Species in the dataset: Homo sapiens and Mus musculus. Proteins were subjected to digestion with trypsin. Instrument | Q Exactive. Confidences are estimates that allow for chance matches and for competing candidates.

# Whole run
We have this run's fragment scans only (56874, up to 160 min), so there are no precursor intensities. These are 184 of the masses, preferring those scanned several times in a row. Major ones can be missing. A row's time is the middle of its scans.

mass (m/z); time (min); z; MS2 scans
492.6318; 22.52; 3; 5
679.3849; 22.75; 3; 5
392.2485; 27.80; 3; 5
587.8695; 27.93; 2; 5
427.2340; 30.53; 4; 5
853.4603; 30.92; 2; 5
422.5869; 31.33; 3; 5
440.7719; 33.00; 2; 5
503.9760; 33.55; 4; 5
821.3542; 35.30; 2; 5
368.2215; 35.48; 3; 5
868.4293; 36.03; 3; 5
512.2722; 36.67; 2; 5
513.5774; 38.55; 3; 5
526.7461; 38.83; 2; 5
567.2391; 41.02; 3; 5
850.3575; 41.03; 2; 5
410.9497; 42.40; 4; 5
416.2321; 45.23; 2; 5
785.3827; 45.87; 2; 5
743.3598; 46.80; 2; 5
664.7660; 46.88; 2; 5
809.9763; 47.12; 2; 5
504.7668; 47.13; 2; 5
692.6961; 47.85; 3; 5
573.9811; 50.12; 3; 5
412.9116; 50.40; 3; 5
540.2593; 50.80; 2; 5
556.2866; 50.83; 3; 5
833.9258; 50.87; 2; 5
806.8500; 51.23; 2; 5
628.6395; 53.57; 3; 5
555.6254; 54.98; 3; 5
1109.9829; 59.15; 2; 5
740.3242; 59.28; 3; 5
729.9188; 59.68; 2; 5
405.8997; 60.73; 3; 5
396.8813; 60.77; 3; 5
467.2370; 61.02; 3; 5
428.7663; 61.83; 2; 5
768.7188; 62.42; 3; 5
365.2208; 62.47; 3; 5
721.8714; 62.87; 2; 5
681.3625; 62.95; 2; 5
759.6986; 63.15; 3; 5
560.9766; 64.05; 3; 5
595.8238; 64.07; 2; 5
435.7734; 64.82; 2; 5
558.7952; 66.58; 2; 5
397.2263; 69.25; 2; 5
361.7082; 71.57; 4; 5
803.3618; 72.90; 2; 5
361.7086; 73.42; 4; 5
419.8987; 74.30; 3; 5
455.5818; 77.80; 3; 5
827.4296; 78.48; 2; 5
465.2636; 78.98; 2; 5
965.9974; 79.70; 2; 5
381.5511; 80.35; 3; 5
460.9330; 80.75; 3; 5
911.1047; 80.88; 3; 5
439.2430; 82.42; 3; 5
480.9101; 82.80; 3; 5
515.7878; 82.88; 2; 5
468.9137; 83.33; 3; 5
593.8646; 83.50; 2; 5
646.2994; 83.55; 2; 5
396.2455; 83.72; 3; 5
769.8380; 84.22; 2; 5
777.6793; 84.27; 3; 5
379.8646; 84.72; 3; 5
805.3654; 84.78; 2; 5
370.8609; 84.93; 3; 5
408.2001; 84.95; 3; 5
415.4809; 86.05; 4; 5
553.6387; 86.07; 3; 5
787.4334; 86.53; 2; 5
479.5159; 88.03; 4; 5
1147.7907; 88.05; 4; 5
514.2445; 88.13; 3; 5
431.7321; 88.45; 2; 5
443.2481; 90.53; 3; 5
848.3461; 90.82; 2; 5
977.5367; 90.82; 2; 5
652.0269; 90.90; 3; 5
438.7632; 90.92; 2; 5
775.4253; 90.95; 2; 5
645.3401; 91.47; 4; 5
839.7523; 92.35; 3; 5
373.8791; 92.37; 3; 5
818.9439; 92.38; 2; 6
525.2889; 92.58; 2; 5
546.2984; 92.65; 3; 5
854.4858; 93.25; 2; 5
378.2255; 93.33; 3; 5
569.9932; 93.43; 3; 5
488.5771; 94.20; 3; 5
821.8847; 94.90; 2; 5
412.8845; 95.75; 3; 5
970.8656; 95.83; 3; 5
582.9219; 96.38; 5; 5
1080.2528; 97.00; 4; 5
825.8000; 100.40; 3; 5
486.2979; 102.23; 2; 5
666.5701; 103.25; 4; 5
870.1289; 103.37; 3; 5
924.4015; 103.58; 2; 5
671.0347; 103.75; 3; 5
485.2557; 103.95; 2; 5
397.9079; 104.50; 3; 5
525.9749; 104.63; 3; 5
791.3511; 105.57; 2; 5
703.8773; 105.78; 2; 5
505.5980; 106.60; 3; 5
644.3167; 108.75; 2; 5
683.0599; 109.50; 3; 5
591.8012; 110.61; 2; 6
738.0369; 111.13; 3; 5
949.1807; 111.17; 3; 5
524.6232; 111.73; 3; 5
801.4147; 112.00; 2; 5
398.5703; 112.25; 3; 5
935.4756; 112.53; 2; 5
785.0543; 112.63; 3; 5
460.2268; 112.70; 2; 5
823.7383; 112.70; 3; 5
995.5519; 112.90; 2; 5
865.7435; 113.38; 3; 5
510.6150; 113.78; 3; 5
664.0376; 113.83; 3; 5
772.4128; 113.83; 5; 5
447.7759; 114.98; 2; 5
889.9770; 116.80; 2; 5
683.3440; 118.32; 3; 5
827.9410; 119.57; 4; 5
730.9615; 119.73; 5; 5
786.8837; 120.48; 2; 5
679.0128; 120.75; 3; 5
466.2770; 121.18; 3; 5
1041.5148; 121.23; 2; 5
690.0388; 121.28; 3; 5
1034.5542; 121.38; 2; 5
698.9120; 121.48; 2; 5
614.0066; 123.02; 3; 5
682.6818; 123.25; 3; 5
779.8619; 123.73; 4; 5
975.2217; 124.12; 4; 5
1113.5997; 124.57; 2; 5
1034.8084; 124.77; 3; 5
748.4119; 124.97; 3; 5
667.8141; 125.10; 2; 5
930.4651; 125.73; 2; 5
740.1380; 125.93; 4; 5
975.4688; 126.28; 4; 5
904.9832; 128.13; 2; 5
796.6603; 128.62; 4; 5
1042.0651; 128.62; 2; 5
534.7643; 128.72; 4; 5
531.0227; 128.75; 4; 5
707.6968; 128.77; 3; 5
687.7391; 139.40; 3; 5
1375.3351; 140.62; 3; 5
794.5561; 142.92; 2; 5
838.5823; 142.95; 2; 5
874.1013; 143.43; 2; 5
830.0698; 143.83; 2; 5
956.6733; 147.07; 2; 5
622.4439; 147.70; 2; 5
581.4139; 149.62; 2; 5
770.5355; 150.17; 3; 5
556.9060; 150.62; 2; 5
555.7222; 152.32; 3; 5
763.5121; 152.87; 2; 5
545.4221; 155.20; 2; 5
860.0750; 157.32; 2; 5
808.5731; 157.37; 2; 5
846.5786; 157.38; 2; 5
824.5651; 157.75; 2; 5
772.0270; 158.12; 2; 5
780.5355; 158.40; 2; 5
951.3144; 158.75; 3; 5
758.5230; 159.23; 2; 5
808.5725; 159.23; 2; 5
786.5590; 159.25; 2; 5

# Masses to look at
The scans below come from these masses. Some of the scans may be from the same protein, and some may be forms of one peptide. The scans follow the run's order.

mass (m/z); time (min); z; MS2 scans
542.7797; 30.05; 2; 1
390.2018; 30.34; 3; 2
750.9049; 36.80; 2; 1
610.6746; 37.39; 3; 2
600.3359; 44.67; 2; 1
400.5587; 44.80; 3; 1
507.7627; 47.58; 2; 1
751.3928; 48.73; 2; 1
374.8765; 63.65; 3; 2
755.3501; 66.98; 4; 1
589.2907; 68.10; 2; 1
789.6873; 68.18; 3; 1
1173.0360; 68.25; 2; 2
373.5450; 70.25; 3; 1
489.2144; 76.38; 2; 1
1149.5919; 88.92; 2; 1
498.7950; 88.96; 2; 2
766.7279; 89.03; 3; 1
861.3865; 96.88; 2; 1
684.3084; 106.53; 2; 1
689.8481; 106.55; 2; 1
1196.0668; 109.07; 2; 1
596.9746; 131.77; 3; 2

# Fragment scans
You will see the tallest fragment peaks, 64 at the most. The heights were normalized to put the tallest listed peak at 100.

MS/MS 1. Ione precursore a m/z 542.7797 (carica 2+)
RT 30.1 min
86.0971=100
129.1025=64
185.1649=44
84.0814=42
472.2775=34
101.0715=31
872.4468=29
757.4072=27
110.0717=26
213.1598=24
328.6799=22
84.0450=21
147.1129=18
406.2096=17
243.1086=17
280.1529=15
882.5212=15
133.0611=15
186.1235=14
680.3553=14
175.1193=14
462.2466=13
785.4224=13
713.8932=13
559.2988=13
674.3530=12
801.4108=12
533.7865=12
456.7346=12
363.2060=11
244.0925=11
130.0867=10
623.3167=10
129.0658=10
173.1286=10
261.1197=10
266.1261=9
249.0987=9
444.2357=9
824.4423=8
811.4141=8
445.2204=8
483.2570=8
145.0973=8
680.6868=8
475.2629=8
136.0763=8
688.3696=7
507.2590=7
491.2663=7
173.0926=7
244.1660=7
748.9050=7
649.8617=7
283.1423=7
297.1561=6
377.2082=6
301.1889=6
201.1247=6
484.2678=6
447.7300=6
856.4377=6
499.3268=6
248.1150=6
Peptide candidates:
1. ATTHEIMGPK | 0.90
Assigned peaks: {"147.1129": "y1 +K", "244.1660": "y2 +P", "301.1889": "y3 +G", "674.3530": "y6 +EIM", "811.4141": "y7 +H", "406.2096": "y7++", "456.7346": "y8++ +T", "507.2590": "y9++ +T", "173.0926": "b2 +AT", "129.1025": "y1-H2O", "130.0867": "y1-NH3", "328.6799": "y6-H2O++", "447.7300": "y8-H2O++", "145.0973": "a2", "84.0450": "immonium E-H2O", "84.0814": "immonium K-NH3", "86.0971": "immonium L/I", "110.0717": "immonium H"}

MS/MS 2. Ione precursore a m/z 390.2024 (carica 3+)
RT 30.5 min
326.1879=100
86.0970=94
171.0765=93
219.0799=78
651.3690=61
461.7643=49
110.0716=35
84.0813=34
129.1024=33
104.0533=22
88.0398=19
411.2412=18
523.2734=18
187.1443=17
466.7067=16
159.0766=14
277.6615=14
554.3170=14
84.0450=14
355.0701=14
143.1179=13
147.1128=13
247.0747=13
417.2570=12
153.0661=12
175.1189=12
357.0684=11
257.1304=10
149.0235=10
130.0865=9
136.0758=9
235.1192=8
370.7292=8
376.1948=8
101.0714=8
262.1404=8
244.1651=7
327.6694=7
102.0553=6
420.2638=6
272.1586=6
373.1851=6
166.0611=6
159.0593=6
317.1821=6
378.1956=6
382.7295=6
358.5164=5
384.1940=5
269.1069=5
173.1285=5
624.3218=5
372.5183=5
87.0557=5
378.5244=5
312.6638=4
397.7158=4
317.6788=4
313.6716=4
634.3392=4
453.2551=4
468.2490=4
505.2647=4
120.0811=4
Peptide candidates:
1. DMTGLPHNRK | 0.99
Assigned peaks: {"147.1128": "y1 +K", "417.2570": "y3 +NR", "554.3170": "y4 +H", "277.6615": "y4++", "651.3690": "y5 +P", "326.1879": "y5++", "382.7295": "y6++ +L", "411.2412": "y7++ +G", "461.7643": "y8++ +T", "247.0747": "b2 +DM", "129.1024": "y1-H2O", "130.0865": "y1-NH3", "634.3392": "y5-NH3", "453.2551": "y8-NH3++", "88.0398": "a1", "219.0799": "a2", "384.1940": "precursor-H2O+++", "159.0766": "TG internal", "235.1192": "PH internal", "272.1586": "TGL internal", "505.2647": "PHNR internal", "84.0813": "immonium K-NH3", "86.0970": "immonium L/I", "87.0557": "immonium N", "104.0533": "immonium M", "110.0716": "immonium H"}

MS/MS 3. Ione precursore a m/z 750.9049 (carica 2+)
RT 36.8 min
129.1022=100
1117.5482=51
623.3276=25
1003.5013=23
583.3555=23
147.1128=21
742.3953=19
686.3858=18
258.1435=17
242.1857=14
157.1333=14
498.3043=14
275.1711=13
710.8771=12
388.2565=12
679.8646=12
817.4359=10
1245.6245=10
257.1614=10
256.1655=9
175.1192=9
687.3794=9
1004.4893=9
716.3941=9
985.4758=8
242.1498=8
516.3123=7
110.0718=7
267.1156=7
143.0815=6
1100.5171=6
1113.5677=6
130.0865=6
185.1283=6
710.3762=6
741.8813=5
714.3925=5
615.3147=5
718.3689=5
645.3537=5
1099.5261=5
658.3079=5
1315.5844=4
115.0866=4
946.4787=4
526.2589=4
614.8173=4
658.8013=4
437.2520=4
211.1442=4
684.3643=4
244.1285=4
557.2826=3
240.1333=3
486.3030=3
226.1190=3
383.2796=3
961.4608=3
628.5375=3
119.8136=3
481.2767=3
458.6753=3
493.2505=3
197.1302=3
Peptide candidates:
1. AALKNGETAEQLQK | 0.99
Assigned peaks: {"147.1128": "y1 +K", "275.1711": "y2 +Q", "388.2565": "y3 +L", "516.3123": "y4 +Q", "645.3537": "y5 +E", "716.3941": "y6 +A", "817.4359": "y7 +T", "946.4787": "y8 +E", "1003.5013": "y9 +G", "1117.5482": "y10 +N", "1245.6245": "y11 +K", "623.3276": "y11++", "679.8646": "y12++ +L", "143.0815": "b2 +AA", "256.1655": "b3 +L", "498.3043": "b5 +KN", "684.3643": "b7 +GE", "985.4758": "b10 +TAE", "493.2505": "b10++", "1113.5677": "b11 +Q", "557.2826": "b11++", "129.1022": "y1-H2O", "130.0865": "y1-NH3", "257.1614": "y2-H2O", "258.1435": "y2-NH3", "1099.5261": "y10-H2O", "1100.5171": "y10-NH3", "614.8173": "y11-NH3++", "481.2767": "b5-NH3", "115.0866": "a2", "742.3953": "precursor-NH3++", "157.1333": "AL-CO internal", "185.1283": "AL internal", "242.1498": "QL internal", "242.1857": "LK internal", "615.3147": "y11-NH3++ isotope"}

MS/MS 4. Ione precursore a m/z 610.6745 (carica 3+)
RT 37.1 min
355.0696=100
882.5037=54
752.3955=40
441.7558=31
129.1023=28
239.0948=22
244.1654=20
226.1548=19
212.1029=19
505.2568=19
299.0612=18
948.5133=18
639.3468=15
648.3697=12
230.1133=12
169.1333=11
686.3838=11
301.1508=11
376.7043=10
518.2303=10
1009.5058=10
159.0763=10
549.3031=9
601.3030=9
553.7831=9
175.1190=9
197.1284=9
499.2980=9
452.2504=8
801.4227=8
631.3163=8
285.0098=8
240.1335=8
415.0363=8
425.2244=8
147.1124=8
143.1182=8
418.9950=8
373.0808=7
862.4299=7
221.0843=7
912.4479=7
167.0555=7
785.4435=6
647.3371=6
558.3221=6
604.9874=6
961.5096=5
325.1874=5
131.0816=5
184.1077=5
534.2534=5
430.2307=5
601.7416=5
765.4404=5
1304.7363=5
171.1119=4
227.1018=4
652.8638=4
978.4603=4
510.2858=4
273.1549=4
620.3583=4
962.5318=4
Peptide candidates:
1. ASAAPKPEPVPVQKGEPK | 0.99
Assigned peaks: {"147.1124": "y1 +K", "244.1654": "y2 +P", "430.2307": "y4 +GE", "558.3221": "y5 +K", "686.3838": "y6 +Q", "785.4435": "y7 +V", "882.5037": "y8 +P", "441.7558": "y8++", "652.8638": "y12++", "765.4404": "y14++ +PK", "159.0763": "b2 +AS", "230.1133": "b3 +A", "301.1508": "b4 +A", "752.3955": "b8", "376.7043": "b8++", "425.2244": "b9++ +P", "948.5133": "b10 +V", "129.1023": "y1-H2O", "226.1548": "y2-H2O", "212.1029": "b3-H2O", "131.0816": "a2", "273.1549": "a4", "240.1335": "AAP internal", "325.1874": "PVQ internal", "452.2504": "PKPE internal", "549.3031": "PKPEP internal", "639.3468": "PVQKGE internal", "648.3697": "PKPEPV internal"}

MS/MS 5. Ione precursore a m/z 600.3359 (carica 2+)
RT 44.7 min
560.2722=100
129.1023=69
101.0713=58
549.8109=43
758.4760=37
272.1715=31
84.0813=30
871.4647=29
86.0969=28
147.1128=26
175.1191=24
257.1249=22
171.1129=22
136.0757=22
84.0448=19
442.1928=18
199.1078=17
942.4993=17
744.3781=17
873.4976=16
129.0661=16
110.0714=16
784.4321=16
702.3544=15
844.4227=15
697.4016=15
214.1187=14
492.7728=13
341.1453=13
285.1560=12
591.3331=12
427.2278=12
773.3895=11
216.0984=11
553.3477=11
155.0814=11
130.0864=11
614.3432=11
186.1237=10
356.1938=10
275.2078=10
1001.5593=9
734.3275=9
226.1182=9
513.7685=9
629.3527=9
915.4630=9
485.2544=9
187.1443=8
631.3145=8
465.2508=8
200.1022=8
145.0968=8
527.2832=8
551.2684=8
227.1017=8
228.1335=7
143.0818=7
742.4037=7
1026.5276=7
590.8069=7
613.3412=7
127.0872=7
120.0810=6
Peptide candidates:
1. TPQDPSSVLKK | 0.99
Assigned peaks: {"147.1128": "y1 +K", "275.2078": "y2 +K", "758.4760": "y7", "873.4976": "y8 +D", "1001.5593": "y9 +Q", "549.8109": "y10++ +P", "199.1078": "b2 +TP", "442.1928": "b4 +QD", "527.2832": "b10++", "129.1023": "y1-H2O", "130.0864": "y1-NH3", "492.7728": "y9-NH3++", "171.1129": "a2", "591.3331": "precursor-H2O++", "341.1453": "PQD internal", "84.0448": "immonium Q-NH3", "84.0813": "immonium K-NH3", "86.0969": "immonium L/I", "101.0713": "immonium Q"}

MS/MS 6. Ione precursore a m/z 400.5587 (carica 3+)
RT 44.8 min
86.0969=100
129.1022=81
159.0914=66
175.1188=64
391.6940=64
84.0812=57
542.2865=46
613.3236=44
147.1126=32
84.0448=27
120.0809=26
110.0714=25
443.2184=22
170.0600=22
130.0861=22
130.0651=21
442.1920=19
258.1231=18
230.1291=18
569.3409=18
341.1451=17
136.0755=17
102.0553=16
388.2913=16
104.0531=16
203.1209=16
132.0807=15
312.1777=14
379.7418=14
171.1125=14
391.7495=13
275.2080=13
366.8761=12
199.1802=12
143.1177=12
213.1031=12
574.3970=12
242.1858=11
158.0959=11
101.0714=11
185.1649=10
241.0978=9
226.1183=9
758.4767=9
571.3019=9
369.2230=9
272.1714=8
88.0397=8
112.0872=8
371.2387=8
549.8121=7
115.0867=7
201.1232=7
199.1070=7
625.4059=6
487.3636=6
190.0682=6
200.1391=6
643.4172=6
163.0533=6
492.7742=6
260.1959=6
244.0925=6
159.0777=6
Same neutral mass as scan 5, in a different charge state and at about the same time. Shared peaks include that scan's b2, b4, y1, y2, y7 and y10++.
Peptide candidates:
1. TPQDPSSVLKK | 0.99
Assigned peaks: {"147.1126": "y1 +K", "275.2080": "y2 +K", "388.2913": "y3 +L", "487.3636": "y4 +V", "574.3970": "y5 +S", "758.4767": "y7 +PS", "379.7418": "y7++", "549.8121": "y10++ +PQD", "366.8761": "y10+++", "199.1070": "b2 +TP", "442.1920": "b4 +QD", "129.1022": "y1-H2O", "130.0861": "y1-NH3", "643.4172": "y6-H2O", "492.7742": "y9-NH3++", "171.1125": "a2", "341.1451": "PQD internal", "84.0448": "immonium Q-NH3", "84.0812": "immonium K-NH3", "86.0969": "immonium L/I", "88.0397": "immonium D", "101.0714": "immonium Q"}

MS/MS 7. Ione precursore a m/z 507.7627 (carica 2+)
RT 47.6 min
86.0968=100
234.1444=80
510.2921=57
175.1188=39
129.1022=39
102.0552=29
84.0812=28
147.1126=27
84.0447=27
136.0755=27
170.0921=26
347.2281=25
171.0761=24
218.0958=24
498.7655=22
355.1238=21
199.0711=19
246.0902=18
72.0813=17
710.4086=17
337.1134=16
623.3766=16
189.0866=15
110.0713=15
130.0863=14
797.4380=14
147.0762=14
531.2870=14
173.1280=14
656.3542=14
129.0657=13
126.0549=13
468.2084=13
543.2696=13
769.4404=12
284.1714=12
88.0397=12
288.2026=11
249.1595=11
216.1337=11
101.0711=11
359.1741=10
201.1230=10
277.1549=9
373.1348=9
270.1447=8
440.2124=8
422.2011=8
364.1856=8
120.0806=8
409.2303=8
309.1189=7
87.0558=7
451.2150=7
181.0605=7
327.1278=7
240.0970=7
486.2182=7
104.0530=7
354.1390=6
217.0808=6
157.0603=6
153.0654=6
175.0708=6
Peptide candidates:
1. ESSSIYISK selected as M+1 | 0.90
Assigned peaks: {"147.1126": "y1 +K", "234.1444": "y2 +S", "347.2281": "y3 +I", "510.2921": "y4 +Y", "623.3766": "y5 +I", "710.4086": "y6 +S", "797.4380": "y7 +S", "217.0808": "b2 +ES", "129.1022": "y1-H2O", "130.0863": "y1-NH3", "216.1337": "y2-H2O", "199.0711": "b2-H2O", "373.1348": "b4-H2O", "486.2182": "b5-H2O", "102.0552": "a1", "189.0866": "a2", "147.0762": "SS-CO internal", "157.0603": "SS-H2O internal", "173.1280": "SI-CO internal", "175.0708": "SS internal", "201.1230": "SI internal", "249.1595": "IY-CO internal", "277.1549": "IY internal", "364.1856": "SIY internal", "451.2150": "SSIY internal", "84.0447": "immonium E-H2O", "84.0812": "immonium K-NH3", "86.0968": "immonium L/I", "136.0755": "immonium Y"}
Further peaks fit a co-eluting peptide: NMLIMQHK, 2+, precursor 507.76. Ions: b2 246.0902, y2 284.1714, b3 359.1741, y4 543.2696, y5 656.3542, y6 769.4404

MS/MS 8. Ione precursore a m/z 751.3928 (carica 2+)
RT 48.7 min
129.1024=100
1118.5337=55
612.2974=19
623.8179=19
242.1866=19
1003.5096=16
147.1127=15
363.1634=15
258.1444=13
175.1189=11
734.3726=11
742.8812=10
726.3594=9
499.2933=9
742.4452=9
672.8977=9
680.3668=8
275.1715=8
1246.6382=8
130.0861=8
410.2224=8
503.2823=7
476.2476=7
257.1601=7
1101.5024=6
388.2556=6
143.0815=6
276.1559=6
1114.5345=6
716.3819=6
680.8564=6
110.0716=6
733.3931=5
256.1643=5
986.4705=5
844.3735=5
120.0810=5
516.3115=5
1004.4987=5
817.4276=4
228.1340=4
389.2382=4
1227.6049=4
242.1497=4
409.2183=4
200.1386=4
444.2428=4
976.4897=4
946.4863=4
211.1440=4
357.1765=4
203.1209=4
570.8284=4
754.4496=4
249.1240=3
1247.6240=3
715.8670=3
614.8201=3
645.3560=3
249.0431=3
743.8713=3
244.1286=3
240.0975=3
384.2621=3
Relative to scan 3, this peptide measures about 0.98 Da heavier. The peaks in common include that scan's y2, y3, y4, y5, y6, y7, y8 and y9. Shifted by that mass, divided by the ion's charge: that scan's b10 to 986.4705, b11 to 1114.5345, y10 to 1118.5337, y11++ to 623.8179, y12++ to 680.3668.
Peptide candidates:
1. AALKN[Deamidated]GETAEQLQK | 0.99
Assigned peaks: {"147.1127": "y1 +K", "275.1715": "y2 +Q", "388.2556": "y3 +L", "516.3115": "y4 +Q", "645.3560": "y5 +E", "716.3819": "y6 +A", "817.4276": "y7 +T", "409.2183": "y7++", "946.4863": "y8 +E", "1003.5096": "y9 +G", "1118.5337": "y10 +N[Deamidated]", "1246.6382": "y11 +K", "623.8179": "y11++", "680.3668": "y12++ +L", "715.8670": "y13++ +A", "143.0815": "b2 +AA", "256.1643": "b3 +L", "384.2621": "b4 +K", "499.2933": "b5 +N[Deamidated]", "986.4705": "b10", "1114.5345": "b11 +Q", "1227.6049": "b12 +L", "129.1024": "y1-H2O", "130.0861": "y1-NH3", "257.1601": "y2-H2O", "258.1444": "y2-NH3", "1101.5024": "y10-NH3", "614.8201": "y11-H2O++", "742.8812": "precursor-NH3++", "242.1497": "QL internal", "242.1866": "LK internal", "244.1286": "KN[Deamidated] internal"}

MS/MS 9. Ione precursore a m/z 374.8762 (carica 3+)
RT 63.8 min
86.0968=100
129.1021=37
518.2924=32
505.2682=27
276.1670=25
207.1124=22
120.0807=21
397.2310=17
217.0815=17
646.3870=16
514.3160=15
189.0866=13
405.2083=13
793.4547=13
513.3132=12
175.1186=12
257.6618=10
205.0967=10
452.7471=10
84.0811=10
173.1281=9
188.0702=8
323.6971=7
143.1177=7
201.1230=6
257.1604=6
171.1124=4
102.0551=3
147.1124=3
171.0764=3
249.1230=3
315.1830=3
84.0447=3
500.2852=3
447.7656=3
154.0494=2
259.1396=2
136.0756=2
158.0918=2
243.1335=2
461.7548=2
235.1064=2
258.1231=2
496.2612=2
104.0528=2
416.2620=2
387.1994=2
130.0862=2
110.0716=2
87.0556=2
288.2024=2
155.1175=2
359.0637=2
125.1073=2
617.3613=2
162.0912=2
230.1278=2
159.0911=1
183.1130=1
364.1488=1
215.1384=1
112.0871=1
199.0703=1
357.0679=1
Peptide candidates:
1. LSEFKLETR | 0.99
Assigned peaks: {"175.1186": "y1 +R", "276.1670": "y2 +T", "405.2083": "y3 +E", "518.2924": "y4 +L", "646.3870": "y5 +K", "323.6971": "y5++", "793.4547": "y6 +F", "397.2310": "y6++", "461.7548": "y7++ +E", "505.2682": "y8++ +S", "201.1230": "b2 +LS", "158.0918": "y1-NH3", "259.1396": "y2-NH3", "387.1994": "y3-H2O", "500.2852": "y4-H2O", "315.1830": "y5-NH3++", "452.7471": "y7-H2O++", "496.2612": "y8-H2O++", "183.1130": "b2-H2O", "173.1281": "a2", "189.0866": "SE-CO internal", "199.0703": "SE-H2O internal", "215.1384": "LE-CO internal", "217.0815": "SE internal", "243.1335": "LE internal", "364.1488": "SEF internal", "84.0447": "immonium E-H2O", "84.0811": "immonium K-NH3", "86.0968": "immonium L/I", "102.0551": "immonium E", "112.0871": "immonium R-NH3", "120.0807": "immonium F"}

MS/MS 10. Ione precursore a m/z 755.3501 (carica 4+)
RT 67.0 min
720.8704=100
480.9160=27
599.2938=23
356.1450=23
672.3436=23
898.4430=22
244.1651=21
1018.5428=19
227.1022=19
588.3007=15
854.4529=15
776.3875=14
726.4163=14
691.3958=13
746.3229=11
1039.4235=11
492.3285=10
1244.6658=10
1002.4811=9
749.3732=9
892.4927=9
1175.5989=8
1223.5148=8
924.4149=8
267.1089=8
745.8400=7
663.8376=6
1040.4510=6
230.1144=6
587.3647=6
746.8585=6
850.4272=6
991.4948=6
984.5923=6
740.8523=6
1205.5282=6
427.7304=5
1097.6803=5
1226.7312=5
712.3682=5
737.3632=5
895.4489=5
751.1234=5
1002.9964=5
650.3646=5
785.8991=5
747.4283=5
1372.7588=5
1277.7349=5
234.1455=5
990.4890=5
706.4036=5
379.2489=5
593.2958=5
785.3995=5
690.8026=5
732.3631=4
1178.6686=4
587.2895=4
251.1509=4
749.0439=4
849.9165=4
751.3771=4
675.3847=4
Peptide candidates:
1. TGASASFNSTDPSPEEPPAPSHPHTSSLGR | 0.90
Assigned peaks: {"854.4529": "y8", "427.7304": "y8++", "991.4948": "y9 +H", "1175.5989": "y11 +PS", "588.3007": "y11++", "672.3436": "y13++ +PA", "720.8704": "y14++ +P", "480.9160": "y14+++", "785.3995": "y15++ +E", "849.9165": "y16++ +E", "898.4430": "y17++ +P", "599.2938": "y17+++", "990.4890": "y19++ +PS", "230.1144": "b3 +TGA", "924.4149": "b10", "1039.4235": "b11 +D", "1223.5148": "b13 +PS", "663.8376": "y13-NH3++", "712.3682": "y14-NH3++", "776.3875": "y15-H2O++", "1205.5282": "b13-H2O", "227.1022": "PE internal", "356.1450": "PEE internal", "785.8991": "y15++ isotope"}

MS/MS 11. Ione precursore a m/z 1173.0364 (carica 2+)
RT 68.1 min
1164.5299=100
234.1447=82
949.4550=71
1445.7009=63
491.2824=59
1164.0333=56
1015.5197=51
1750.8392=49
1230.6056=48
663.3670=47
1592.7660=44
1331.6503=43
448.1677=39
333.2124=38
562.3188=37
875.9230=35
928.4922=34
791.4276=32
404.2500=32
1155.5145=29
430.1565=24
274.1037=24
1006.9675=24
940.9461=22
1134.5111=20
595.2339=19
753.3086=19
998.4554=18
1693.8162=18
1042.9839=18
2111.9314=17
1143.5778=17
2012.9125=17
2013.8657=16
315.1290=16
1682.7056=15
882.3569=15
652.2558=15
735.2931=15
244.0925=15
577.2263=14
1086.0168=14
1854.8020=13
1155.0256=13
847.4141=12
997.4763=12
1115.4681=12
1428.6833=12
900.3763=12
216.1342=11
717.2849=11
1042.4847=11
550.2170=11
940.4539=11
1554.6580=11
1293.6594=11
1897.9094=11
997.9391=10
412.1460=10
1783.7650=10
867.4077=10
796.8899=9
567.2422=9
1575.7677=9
Peptide candidates:
1. SSSADFGTFNTSQSHQTASAVSK | 0.99
Assigned peaks: {"234.1447": "y2 +SK", "333.2124": "y3 +V", "404.2500": "y4 +A", "491.2824": "y5 +S", "562.3188": "y6 +A", "663.3670": "y7 +T", "791.4276": "y8 +Q", "928.4922": "y9 +H", "1015.5197": "y10 +S", "1143.5778": "y11 +Q", "1230.6056": "y12 +S", "1331.6503": "y13 +T", "1445.7009": "y14 +N", "1592.7660": "y15 +F", "796.8899": "y15++", "1693.8162": "y16 +T", "847.4141": "y16++", "1750.8392": "y17 +G", "875.9230": "y17++", "1897.9094": "y18 +F", "949.4550": "y18++", "2012.9125": "y19 +D", "1006.9675": "y19++", "1042.4847": "y20++ +A", "1086.0168": "y21++ +S", "448.1677": "b5", "595.2339": "b6 +F", "652.2558": "b7 +G", "753.3086": "b8 +T", "900.3763": "b9 +F", "1115.4681": "b11 +NT", "1554.6580": "b15", "1682.7056": "b16 +Q", "1783.7650": "b17 +T", "1854.8020": "b18 +A", "2111.9314": "b21 +SAV", "216.1342": "y2-H2O", "1428.6833": "y14-NH3", "867.4077": "y17-NH3++", "940.4539": "y18-H2O++", "940.9461": "y18-NH3++", "998.4554": "y19-NH3++", "244.0925": "b3-H2O", "315.1290": "b4-H2O", "430.1565": "b5-H2O", "577.2263": "b6-H2O", "735.2931": "b8-H2O", "882.3569": "b9-H2O", "997.9391": "b20-H2O++", "567.2422": "a6", "1164.0333": "precursor-H2O++", "1164.5299": "precursor-NH3++", "274.1037": "SAD internal", "1042.9839": "y20++ isotope"}

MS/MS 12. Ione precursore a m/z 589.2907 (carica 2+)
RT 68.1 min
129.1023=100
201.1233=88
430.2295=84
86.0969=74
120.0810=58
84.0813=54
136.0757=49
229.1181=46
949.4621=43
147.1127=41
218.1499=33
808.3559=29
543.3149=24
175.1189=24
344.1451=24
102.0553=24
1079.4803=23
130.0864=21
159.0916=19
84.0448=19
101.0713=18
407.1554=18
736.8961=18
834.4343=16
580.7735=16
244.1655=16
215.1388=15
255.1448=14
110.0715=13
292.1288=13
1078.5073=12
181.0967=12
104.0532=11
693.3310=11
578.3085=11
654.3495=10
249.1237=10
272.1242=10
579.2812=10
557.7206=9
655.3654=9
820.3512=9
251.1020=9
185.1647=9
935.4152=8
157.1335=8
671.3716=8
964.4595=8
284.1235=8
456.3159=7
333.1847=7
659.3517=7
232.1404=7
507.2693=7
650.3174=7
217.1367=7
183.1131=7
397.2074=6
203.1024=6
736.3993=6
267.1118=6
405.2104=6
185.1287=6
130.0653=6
Peptide candidates:
1. VEDYQLPDAK | 0.99
Assigned peaks: {"147.1127": "y1 +K", "218.1499": "y2 +A", "430.2295": "y4 +PD", "543.3149": "y5 +L", "671.3716": "y6 +Q", "834.4343": "y7 +Y", "949.4621": "y8 +D", "1078.5073": "y9 +E", "229.1181": "b2 +VE", "344.1451": "b3 +D", "129.1023": "y1-H2O", "130.0864": "y1-NH3", "654.3495": "y6-NH3", "201.1233": "a2", "580.7735": "precursor-NH3++", "284.1235": "PDA internal", "292.1288": "YQ internal", "397.2074": "LPDA internal", "405.2104": "YQL internal", "407.1554": "DYQ internal", "84.0448": "immonium E-H2O", "84.0813": "immonium K-NH3", "86.0969": "immonium L/I", "101.0713": "immonium Q", "102.0553": "immonium E", "136.0757": "immonium Y"}

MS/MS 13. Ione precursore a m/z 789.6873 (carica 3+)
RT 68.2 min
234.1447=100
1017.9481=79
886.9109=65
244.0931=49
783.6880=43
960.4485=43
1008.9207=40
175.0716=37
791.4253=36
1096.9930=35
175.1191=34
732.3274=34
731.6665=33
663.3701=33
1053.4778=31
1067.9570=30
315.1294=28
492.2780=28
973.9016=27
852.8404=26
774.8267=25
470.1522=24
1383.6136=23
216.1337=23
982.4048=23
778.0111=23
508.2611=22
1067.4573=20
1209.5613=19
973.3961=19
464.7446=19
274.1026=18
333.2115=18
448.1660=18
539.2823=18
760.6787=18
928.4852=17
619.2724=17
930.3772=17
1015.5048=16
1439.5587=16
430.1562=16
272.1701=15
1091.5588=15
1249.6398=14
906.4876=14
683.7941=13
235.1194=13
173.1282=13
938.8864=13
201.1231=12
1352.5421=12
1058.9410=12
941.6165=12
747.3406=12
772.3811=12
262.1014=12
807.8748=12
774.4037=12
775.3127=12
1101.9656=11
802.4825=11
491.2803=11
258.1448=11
Peptide candidates: unidentified

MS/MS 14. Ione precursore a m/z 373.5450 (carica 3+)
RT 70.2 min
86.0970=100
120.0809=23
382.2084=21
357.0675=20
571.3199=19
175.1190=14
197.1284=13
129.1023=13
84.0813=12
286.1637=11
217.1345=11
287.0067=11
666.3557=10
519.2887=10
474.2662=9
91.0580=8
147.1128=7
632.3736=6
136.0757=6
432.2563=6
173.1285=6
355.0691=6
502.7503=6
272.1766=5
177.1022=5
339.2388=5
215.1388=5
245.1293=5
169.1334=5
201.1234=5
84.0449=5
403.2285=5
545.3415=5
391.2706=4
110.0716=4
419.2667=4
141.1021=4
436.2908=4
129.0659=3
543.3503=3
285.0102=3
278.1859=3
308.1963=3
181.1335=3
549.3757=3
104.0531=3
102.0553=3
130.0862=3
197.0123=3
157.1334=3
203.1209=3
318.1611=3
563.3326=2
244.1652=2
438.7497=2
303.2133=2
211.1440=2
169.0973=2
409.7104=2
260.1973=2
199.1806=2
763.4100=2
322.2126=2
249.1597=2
Peptide candidates:
1. EILPFTDRK | 0.99
Assigned peaks: {"147.1128": "y1 +K", "303.2133": "y2 +R", "519.2887": "y4 +TD", "666.3557": "y5 +F", "763.4100": "y6 +P", "382.2084": "y6++", "438.7497": "y7++ +L", "129.1023": "y1-H2O", "130.0862": "y1-NH3", "102.0553": "a1", "215.1388": "a2", "84.0449": "immonium E-H2O", "84.0813": "immonium K-NH3", "86.0970": "immonium L/I", "120.0809": "immonium F"}
Further peaks fit a co-eluting peptide: KLPPLPAVER, 3+, precursor 373.90. Ions: y1 175.1190, b3 339.2388, y3 403.2285, b4 436.2908, y4 474.2662, b5 549.3757, y5 571.3199

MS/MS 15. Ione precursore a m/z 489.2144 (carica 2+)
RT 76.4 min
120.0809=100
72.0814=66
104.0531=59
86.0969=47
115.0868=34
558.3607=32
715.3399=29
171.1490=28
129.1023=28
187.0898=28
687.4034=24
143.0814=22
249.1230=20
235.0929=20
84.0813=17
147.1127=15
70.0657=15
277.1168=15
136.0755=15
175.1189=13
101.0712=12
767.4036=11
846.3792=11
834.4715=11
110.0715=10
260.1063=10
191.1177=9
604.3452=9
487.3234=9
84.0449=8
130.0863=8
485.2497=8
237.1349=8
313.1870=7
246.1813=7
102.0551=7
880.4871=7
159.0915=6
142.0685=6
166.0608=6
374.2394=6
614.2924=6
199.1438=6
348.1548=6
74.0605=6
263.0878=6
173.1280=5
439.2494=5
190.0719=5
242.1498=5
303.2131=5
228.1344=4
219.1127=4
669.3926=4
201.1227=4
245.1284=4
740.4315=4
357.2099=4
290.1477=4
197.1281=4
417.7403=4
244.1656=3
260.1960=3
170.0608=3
Peptide candidates:
1. MMTEFYR | 0.99
Assigned peaks: {"175.1189": "y1 +R", "485.2497": "y3 +FY", "614.2924": "y4 +E", "715.3399": "y5 +T", "846.3792": "y6 +M", "263.0878": "b2 +MM", "235.0929": "a2", "74.0605": "immonium T", "84.0449": "immonium E-H2O", "102.0551": "immonium E", "104.0531": "immonium M", "120.0809": "immonium F", "136.0755": "immonium Y"}

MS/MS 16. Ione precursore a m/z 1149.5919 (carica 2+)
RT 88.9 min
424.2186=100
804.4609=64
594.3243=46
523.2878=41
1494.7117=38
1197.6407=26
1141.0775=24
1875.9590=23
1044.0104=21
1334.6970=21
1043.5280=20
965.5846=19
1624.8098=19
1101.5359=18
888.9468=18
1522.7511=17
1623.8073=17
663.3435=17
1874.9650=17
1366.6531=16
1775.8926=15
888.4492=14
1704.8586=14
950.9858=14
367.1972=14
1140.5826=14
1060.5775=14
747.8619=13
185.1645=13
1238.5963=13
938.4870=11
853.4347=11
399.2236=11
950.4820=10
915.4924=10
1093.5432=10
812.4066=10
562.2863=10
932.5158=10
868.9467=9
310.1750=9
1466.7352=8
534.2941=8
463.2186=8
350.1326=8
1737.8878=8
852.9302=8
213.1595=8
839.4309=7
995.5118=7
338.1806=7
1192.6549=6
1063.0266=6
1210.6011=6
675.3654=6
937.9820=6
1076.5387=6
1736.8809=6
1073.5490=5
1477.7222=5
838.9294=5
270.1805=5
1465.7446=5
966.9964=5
Peptide candidates:
1. IVGEYLTGMHHQQPIAVGGYK | 0.99
Assigned peaks: {"310.1750": "y2 +YK", "367.1972": "y3 +G", "424.2186": "y4 +G", "523.2878": "y5 +V", "594.3243": "y6 +A", "804.4609": "y8 +PI", "932.5158": "y9 +Q", "1060.5775": "y10 +Q", "1197.6407": "y11 +H", "1334.6970": "y12 +H", "1465.7446": "y13 +M", "1522.7511": "y14 +G", "1623.8073": "y15 +T", "812.4066": "y15++", "1736.8809": "y16 +L", "868.9467": "y16++", "950.4820": "y17++ +Y", "213.1595": "b2 +IV", "270.1805": "b3 +G", "399.2236": "b4 +E", "562.2863": "b5 +Y", "675.3654": "b6 +L", "1101.5359": "b10", "1238.5963": "b11 +H", "1366.6531": "b12 +Q", "1494.7117": "b13 +Q", "747.8619": "b13++", "1704.8586": "b15 +PI", "852.9302": "b15++", "1775.8926": "b16 +A", "888.4492": "b16++", "1874.9650": "b17 +V", "937.9820": "b17++", "1076.5387": "b20++ +GGY", "915.4924": "y9-NH3", "185.1645": "a2", "534.2941": "a5", "1073.5490": "a10", "1210.6011": "a11", "1140.5826": "precursor-H2O++", "1141.0775": "precursor-NH3++", "350.1326": "GEY internal", "463.2186": "GEYL internal", "853.4347": "b15++ isotope", "888.9468": "b16++ isotope", "938.4870": "b17++ isotope", "950.9858": "y17++ isotope", "1624.8098": "y15 isotope", "1737.8878": "y16 isotope", "1875.9590": "b17 isotope"}

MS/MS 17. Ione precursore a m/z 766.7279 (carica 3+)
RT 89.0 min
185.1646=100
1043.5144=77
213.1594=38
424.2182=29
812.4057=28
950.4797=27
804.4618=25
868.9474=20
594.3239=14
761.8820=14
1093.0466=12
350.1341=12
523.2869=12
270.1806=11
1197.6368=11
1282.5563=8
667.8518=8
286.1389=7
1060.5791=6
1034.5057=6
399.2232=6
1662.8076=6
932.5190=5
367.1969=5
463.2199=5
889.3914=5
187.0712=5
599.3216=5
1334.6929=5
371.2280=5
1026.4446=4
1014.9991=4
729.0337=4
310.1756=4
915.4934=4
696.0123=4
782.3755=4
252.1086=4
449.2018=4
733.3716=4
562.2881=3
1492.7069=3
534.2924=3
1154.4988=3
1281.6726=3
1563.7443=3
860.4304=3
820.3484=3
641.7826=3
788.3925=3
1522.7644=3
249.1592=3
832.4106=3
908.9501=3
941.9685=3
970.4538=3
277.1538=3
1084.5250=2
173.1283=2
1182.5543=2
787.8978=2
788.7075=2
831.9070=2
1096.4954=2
The same neutral mass as scan 16, in a different charge state and at about the same time. Shared peaks include scan 16's y9, y10, y11, y12, y14, y15++, y16++ and y17++.
Peptide candidates:
1. IVGEYLTGMHHQQPIAVGGYK | 0.99
Assigned peaks: {"310.1756": "y2 +YK", "367.1969": "y3 +G", "424.2182": "y4 +G", "523.2869": "y5 +V", "594.3239": "y6 +A", "804.4618": "y8 +PI", "932.5190": "y9 +Q", "1060.5791": "y10 +Q", "1197.6368": "y11 +H", "599.3216": "y11++", "1334.6929": "y12 +H", "667.8518": "y12++", "733.3716": "y13++ +M", "1522.7644": "y14 +G", "761.8820": "y14++", "812.4057": "y15++ +T", "868.9474": "y16++ +L", "950.4797": "y17++ +Y", "1014.9991": "y18++ +E", "1043.5144": "y19++ +G", "696.0123": "y19+++", "1093.0466": "y20++ +V", "729.0337": "y20+++", "213.1594": "b2 +IV", "270.1806": "b3 +G", "399.2232": "b4 +E", "562.2881": "b5 +Y", "915.4934": "y9-NH3", "860.4304": "y16-NH3++", "941.9685": "y17-NH3++", "1034.5057": "y19-H2O++", "1084.5250": "y20-NH3++", "185.1646": "a2", "371.2280": "a4", "534.2924": "a5", "187.0712": "GE internal", "249.1592": "YL-CO internal", "277.1538": "YL internal", "286.1389": "VGE internal", "350.1341": "GEY internal", "449.2018": "VGEY internal", "463.2199": "GEYL internal"}

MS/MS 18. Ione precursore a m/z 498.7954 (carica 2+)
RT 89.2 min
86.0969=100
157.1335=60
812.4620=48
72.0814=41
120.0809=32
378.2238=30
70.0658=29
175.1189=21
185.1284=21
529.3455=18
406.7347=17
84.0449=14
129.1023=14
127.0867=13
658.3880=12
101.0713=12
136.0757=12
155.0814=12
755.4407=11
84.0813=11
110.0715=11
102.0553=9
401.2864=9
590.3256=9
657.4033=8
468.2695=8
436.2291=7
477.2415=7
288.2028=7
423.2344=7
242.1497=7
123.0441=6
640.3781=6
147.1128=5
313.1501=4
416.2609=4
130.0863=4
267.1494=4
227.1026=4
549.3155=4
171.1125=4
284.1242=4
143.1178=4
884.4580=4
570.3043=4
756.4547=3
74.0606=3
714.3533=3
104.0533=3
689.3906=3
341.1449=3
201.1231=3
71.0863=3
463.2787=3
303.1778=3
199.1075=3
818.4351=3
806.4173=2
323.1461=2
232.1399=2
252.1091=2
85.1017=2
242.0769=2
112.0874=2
Peptide candidates:
1. ALGPEQLLR | 0.99
Assigned peaks: {"175.1189": "y1 +R", "288.2028": "y2 +L", "401.2864": "y3 +L", "529.3455": "y4 +Q", "658.3880": "y5 +E", "755.4407": "y6 +P", "378.2238": "y6++", "812.4620": "y7 +G", "406.7347": "y7++", "463.2787": "y8++ +L", "185.1284": "b2 +AL", "242.1497": "b3 +G", "640.3781": "y5-H2O", "157.1335": "a2", "127.0867": "GP-CO internal", "143.1178": "LG-CO internal", "155.0814": "GP internal", "171.1125": "LG internal", "199.1075": "PE-CO internal", "227.1026": "PE internal", "284.1242": "GPE internal", "70.0658": "immonium P", "84.0449": "immonium E-H2O", "86.0969": "immonium L/I", "101.0713": "immonium Q", "102.0553": "immonium E", "112.0874": "immonium R-NH3"}

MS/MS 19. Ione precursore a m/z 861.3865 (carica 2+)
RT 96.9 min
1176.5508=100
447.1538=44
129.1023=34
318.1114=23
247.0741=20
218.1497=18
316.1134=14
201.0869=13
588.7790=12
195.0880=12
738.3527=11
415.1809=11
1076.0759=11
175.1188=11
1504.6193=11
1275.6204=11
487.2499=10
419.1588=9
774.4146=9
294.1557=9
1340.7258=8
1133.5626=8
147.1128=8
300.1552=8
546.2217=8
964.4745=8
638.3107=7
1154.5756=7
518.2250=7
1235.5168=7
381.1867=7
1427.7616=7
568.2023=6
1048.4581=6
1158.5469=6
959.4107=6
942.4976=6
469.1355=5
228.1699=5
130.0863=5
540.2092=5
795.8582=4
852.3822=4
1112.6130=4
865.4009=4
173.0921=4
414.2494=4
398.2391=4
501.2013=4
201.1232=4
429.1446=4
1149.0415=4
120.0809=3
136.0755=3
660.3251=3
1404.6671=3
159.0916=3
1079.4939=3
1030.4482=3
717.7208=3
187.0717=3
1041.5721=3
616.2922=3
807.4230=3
Peptide candidates:
1. GEMETEAKGEPESEAK | 0.90
Assigned peaks: {"147.1128": "y1 +K", "218.1497": "y2 +A", "660.3251": "y6", "1275.6204": "y12", "638.3107": "y12++", "1404.6671": "y13 +E", "187.0717": "b2 +GE", "318.1114": "b3 +M", "447.1538": "b4 +E", "1504.6193": "b14", "129.1023": "y1-H2O", "130.0863": "y1-NH3", "201.1232": "y2-NH3", "415.1809": "y8-NH3++", "429.1446": "b4-H2O", "419.1588": "a4", "852.3822": "precursor-H2O++"}

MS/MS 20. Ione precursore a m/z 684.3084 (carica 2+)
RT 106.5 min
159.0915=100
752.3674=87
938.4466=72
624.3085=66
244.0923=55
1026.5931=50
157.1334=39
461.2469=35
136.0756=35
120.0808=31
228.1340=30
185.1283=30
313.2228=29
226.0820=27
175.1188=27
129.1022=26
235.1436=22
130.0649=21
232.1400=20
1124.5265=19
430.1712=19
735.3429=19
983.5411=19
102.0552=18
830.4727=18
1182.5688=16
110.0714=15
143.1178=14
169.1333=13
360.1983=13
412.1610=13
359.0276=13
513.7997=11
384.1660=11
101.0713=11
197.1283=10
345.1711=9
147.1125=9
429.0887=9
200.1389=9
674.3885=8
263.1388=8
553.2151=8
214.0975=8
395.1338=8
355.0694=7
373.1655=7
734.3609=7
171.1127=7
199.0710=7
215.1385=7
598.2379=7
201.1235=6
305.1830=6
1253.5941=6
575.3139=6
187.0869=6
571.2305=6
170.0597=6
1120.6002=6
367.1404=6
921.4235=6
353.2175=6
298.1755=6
Peptide candidates:
1. ENWWQYTQGR | 0.99
Assigned peaks: {"175.1188": "y1 +R", "232.1400": "y2 +G", "360.1983": "y3 +Q", "461.2469": "y4 +T", "624.3085": "y5 +Y", "752.3674": "y6 +Q", "938.4466": "y7 +W", "1124.5265": "y8 +W", "244.0923": "b2 +EN", "430.1712": "b3 +W", "734.3609": "y6-H2O", "735.3429": "y6-NH3", "921.4235": "y7-NH3", "226.0820": "b2-H2O", "412.1610": "b3-H2O", "598.2379": "b4-H2O", "102.0552": "a1", "345.1711": "WW-CO internal", "373.1655": "WW internal", "101.0713": "immonium Q", "136.0756": "immonium Y", "159.0915": "immonium W"}

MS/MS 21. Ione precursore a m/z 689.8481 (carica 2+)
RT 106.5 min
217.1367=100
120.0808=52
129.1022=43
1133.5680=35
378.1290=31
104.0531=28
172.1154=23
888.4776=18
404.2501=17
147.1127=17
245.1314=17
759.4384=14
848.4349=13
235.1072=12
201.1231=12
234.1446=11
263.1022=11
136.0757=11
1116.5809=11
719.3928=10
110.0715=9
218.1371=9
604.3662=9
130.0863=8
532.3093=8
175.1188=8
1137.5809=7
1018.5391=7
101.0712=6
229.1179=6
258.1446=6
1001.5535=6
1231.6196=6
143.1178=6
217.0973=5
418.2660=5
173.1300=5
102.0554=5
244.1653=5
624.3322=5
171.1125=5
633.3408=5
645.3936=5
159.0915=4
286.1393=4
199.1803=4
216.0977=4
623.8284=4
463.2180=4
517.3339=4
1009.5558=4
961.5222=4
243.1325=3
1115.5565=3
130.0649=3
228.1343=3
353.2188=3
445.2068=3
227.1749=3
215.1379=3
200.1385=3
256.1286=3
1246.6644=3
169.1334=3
Peptide candidates:
1. FDDLENLNSLAK | 0.99
Assigned peaks: {"147.1127": "y1 +K", "418.2660": "y4 +SLA", "532.3093": "y5 +N", "645.3936": "y6 +L", "759.4384": "y7 +N", "888.4776": "y8 +E", "1001.5535": "y9 +L", "1116.5809": "y10 +D", "1231.6196": "y11 +D", "263.1022": "b2 +FD", "378.1290": "b3 +D", "129.1022": "y1-H2O", "130.0863": "y1-NH3", "200.1385": "y2-H2O", "201.1231": "y2-NH3", "235.1072": "a2", "102.0554": "immonium E", "120.0808": "immonium F"}

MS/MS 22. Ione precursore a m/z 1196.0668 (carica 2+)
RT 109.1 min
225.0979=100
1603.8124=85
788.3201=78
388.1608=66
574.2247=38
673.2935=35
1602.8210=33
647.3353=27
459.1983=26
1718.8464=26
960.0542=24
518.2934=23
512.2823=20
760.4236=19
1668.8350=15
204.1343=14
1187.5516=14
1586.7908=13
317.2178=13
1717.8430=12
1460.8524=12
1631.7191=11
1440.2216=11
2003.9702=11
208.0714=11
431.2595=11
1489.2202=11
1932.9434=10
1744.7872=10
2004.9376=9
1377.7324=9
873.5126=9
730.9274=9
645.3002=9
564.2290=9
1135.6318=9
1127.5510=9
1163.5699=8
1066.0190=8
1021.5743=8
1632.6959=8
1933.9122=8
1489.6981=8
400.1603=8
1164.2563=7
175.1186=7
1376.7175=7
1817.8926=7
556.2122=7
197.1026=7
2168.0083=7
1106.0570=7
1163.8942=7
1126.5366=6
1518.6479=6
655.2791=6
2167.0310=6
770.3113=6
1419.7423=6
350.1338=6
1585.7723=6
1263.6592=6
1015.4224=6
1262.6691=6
Peptide candidates:
1. SHYADVDPEN[Deamidated]QNFLLESNLGK | 0.30
2. SHYADVDPENQN[Deamidated]FLLESNLGK | 0.30
3. SHYADVDPENQ[Deamidated]NFLLESNLGK | 0.15
4. SHYADVDPENQNFLLESNLGK selected as M+1 | 0.05
5. another sequence or form | 0.20
Assigned peaks, assuming the first: {"204.1343": "y2 +GK", "317.2178": "y3 +L", "431.2595": "y4 +N", "518.2934": "y5 +S", "647.3353": "y6 +E", "760.4236": "y7 +L", "873.5126": "y8 +L", "1262.6691": "y11 +QNF", "1603.8124": "y14 +PEN[Deamidated]", "1718.8464": "y15 +D", "1817.8926": "y16 +V", "1932.9434": "y17 +D", "2003.9702": "y18 +A", "2167.0310": "y19 +Y", "225.0979": "b2 +SH", "388.1608": "b3 +Y", "459.1983": "b4 +A", "574.2247": "b5 +D", "673.2935": "b6 +V", "788.3201": "b7 +D", "1631.7191": "b14", "1744.7872": "b15 +L", "1489.6981": "y13-NH3", "1585.7723": "y14-H2O", "1586.7908": "y14-NH3", "556.2122": "b5-H2O", "655.2791": "b6-H2O", "770.3113": "b7-H2O", "197.1026": "a2", "645.3002": "a6", "1187.5516": "precursor-NH3++", "350.1338": "YAD internal"}

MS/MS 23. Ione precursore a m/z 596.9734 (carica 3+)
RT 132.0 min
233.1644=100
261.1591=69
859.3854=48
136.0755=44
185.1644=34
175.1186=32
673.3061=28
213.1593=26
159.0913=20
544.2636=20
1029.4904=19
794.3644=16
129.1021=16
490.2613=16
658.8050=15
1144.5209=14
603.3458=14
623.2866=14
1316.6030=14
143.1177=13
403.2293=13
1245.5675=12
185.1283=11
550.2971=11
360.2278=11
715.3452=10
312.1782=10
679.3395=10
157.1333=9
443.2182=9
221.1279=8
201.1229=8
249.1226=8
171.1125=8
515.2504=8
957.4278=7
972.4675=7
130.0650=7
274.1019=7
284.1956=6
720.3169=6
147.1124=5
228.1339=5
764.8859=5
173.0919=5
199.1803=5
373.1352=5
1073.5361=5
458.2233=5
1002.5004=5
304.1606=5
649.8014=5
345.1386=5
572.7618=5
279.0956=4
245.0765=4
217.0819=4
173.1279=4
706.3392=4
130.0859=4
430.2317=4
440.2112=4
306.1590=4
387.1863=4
Peptide candidates:
1. FLVLATDGLWETMHR | 0.99
Assigned peaks: {"175.1186": "y1 +R", "312.1782": "y2 +H", "443.2182": "y3 +M", "544.2636": "y4 +T", "673.3061": "y5 +E", "859.3854": "y6 +W", "972.4675": "y7 +L", "1029.4904": "y8 +G", "515.2504": "y8++", "1144.5209": "y9 +D", "572.7618": "y9++", "1245.5675": "y10 +T", "623.2866": "y10++", "1316.6030": "y11 +A", "658.8050": "y11++", "715.3452": "y12++ +L", "764.8859": "y13++ +V", "261.1591": "b2 +FL", "360.2278": "b3 +V", "649.8014": "y11-H2O++", "706.3392": "y12-H2O++", "233.1644": "a2", "143.1177": "GL-CO internal", "157.1333": "LA-CO internal", "171.1125": "GL internal", "173.0919": "AT internal", "185.1283": "LA internal", "185.1644": "LV-CO internal", "213.1593": "LV internal", "217.0819": "TD internal", "274.1019": "TDG internal", "284.1956": "VLA internal", "345.1386": "ATDG internal", "387.1863": "TDGL internal", "159.0913": "immonium W"}

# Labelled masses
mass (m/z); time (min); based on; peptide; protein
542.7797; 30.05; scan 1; ATTHEIMGPK; PICALM
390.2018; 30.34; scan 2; DMTGLPHNRK; AGFG1
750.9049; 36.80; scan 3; AALKNGETAEQLQK; PARP4
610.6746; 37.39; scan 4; ASAAPKPEPVPVQKGEPK; PDLIM5
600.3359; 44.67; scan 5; TPQDPSSVLKK; GNL1
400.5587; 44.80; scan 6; TPQDPSSVLKK; GNL1
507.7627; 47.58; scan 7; ESSSIYISK selected as M+1; UGDH
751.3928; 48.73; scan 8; AALKN[Deamidated]GETAEQLQK; PARP4
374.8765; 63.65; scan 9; LSEFKLETR; ERI1
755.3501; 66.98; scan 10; TGASASFNSTDPSPEEPPAPSHPHTSSLGR; SHROOM3
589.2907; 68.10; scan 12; VEDYQLPDAK; PARP4
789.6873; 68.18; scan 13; unassigned; -
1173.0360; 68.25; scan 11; SSSADFGTFNTSQSHQTASAVSK; AGFG1
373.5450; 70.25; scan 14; EILPFTDRK; GTF3C4
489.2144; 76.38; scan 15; MMTEFYR; PARP4
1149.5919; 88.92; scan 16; IVGEYLTGMHHQQPIAVGGYK; PDP1
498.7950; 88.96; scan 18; ALGPEQLLR; GNL1
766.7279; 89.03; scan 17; IVGEYLTGMHHQQPIAVGGYK; PDP1
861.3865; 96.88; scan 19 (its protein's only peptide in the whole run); GEMETEAKGEPESEAK; Gcna (rests on one peptide)
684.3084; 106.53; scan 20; ENWWQYTQGR; PDP1
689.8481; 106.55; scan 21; FDDLENLNSLAK; PATJ
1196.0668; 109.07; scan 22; SHYADVDPEN[Deamidated]QNFLLESNLGK (modification uncertain); SLC38A2
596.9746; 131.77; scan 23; FLVLATDGLWETMHR; PDP1

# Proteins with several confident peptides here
- Scans 2 and 11: 2 peptides of Arf-GAP domain and FG repeat-containing protein 1 (AGFG1, P52594). These scans cover residues 19-28 and 291-313 of its 562 residues.
- Scans 3, 8, 12 and 15: 3 peptides of Protein mono-ADP-ribosyltransferase PARP4 (PARP4, Q9UKK3). These scans cover residues 306-326 and 595-604 of its 1724 residues.
- Scans 5, 6 and 18: 2 peptides of Guanine nucleotide-binding protein-like 1 (GNL1, P36915). These scans cover residues 263-273 and 284-292 of its 607 residues.
- Scans 16, 17, 20 and 23: 3 peptides of [Pyruvate dehydrogenase [acetyl-transferring]]-phosphatase 1, mitochondrial (PDP1, Q9P0J1). These scans cover residues 60-69, 412-426 and 432-452 of its 537 residues.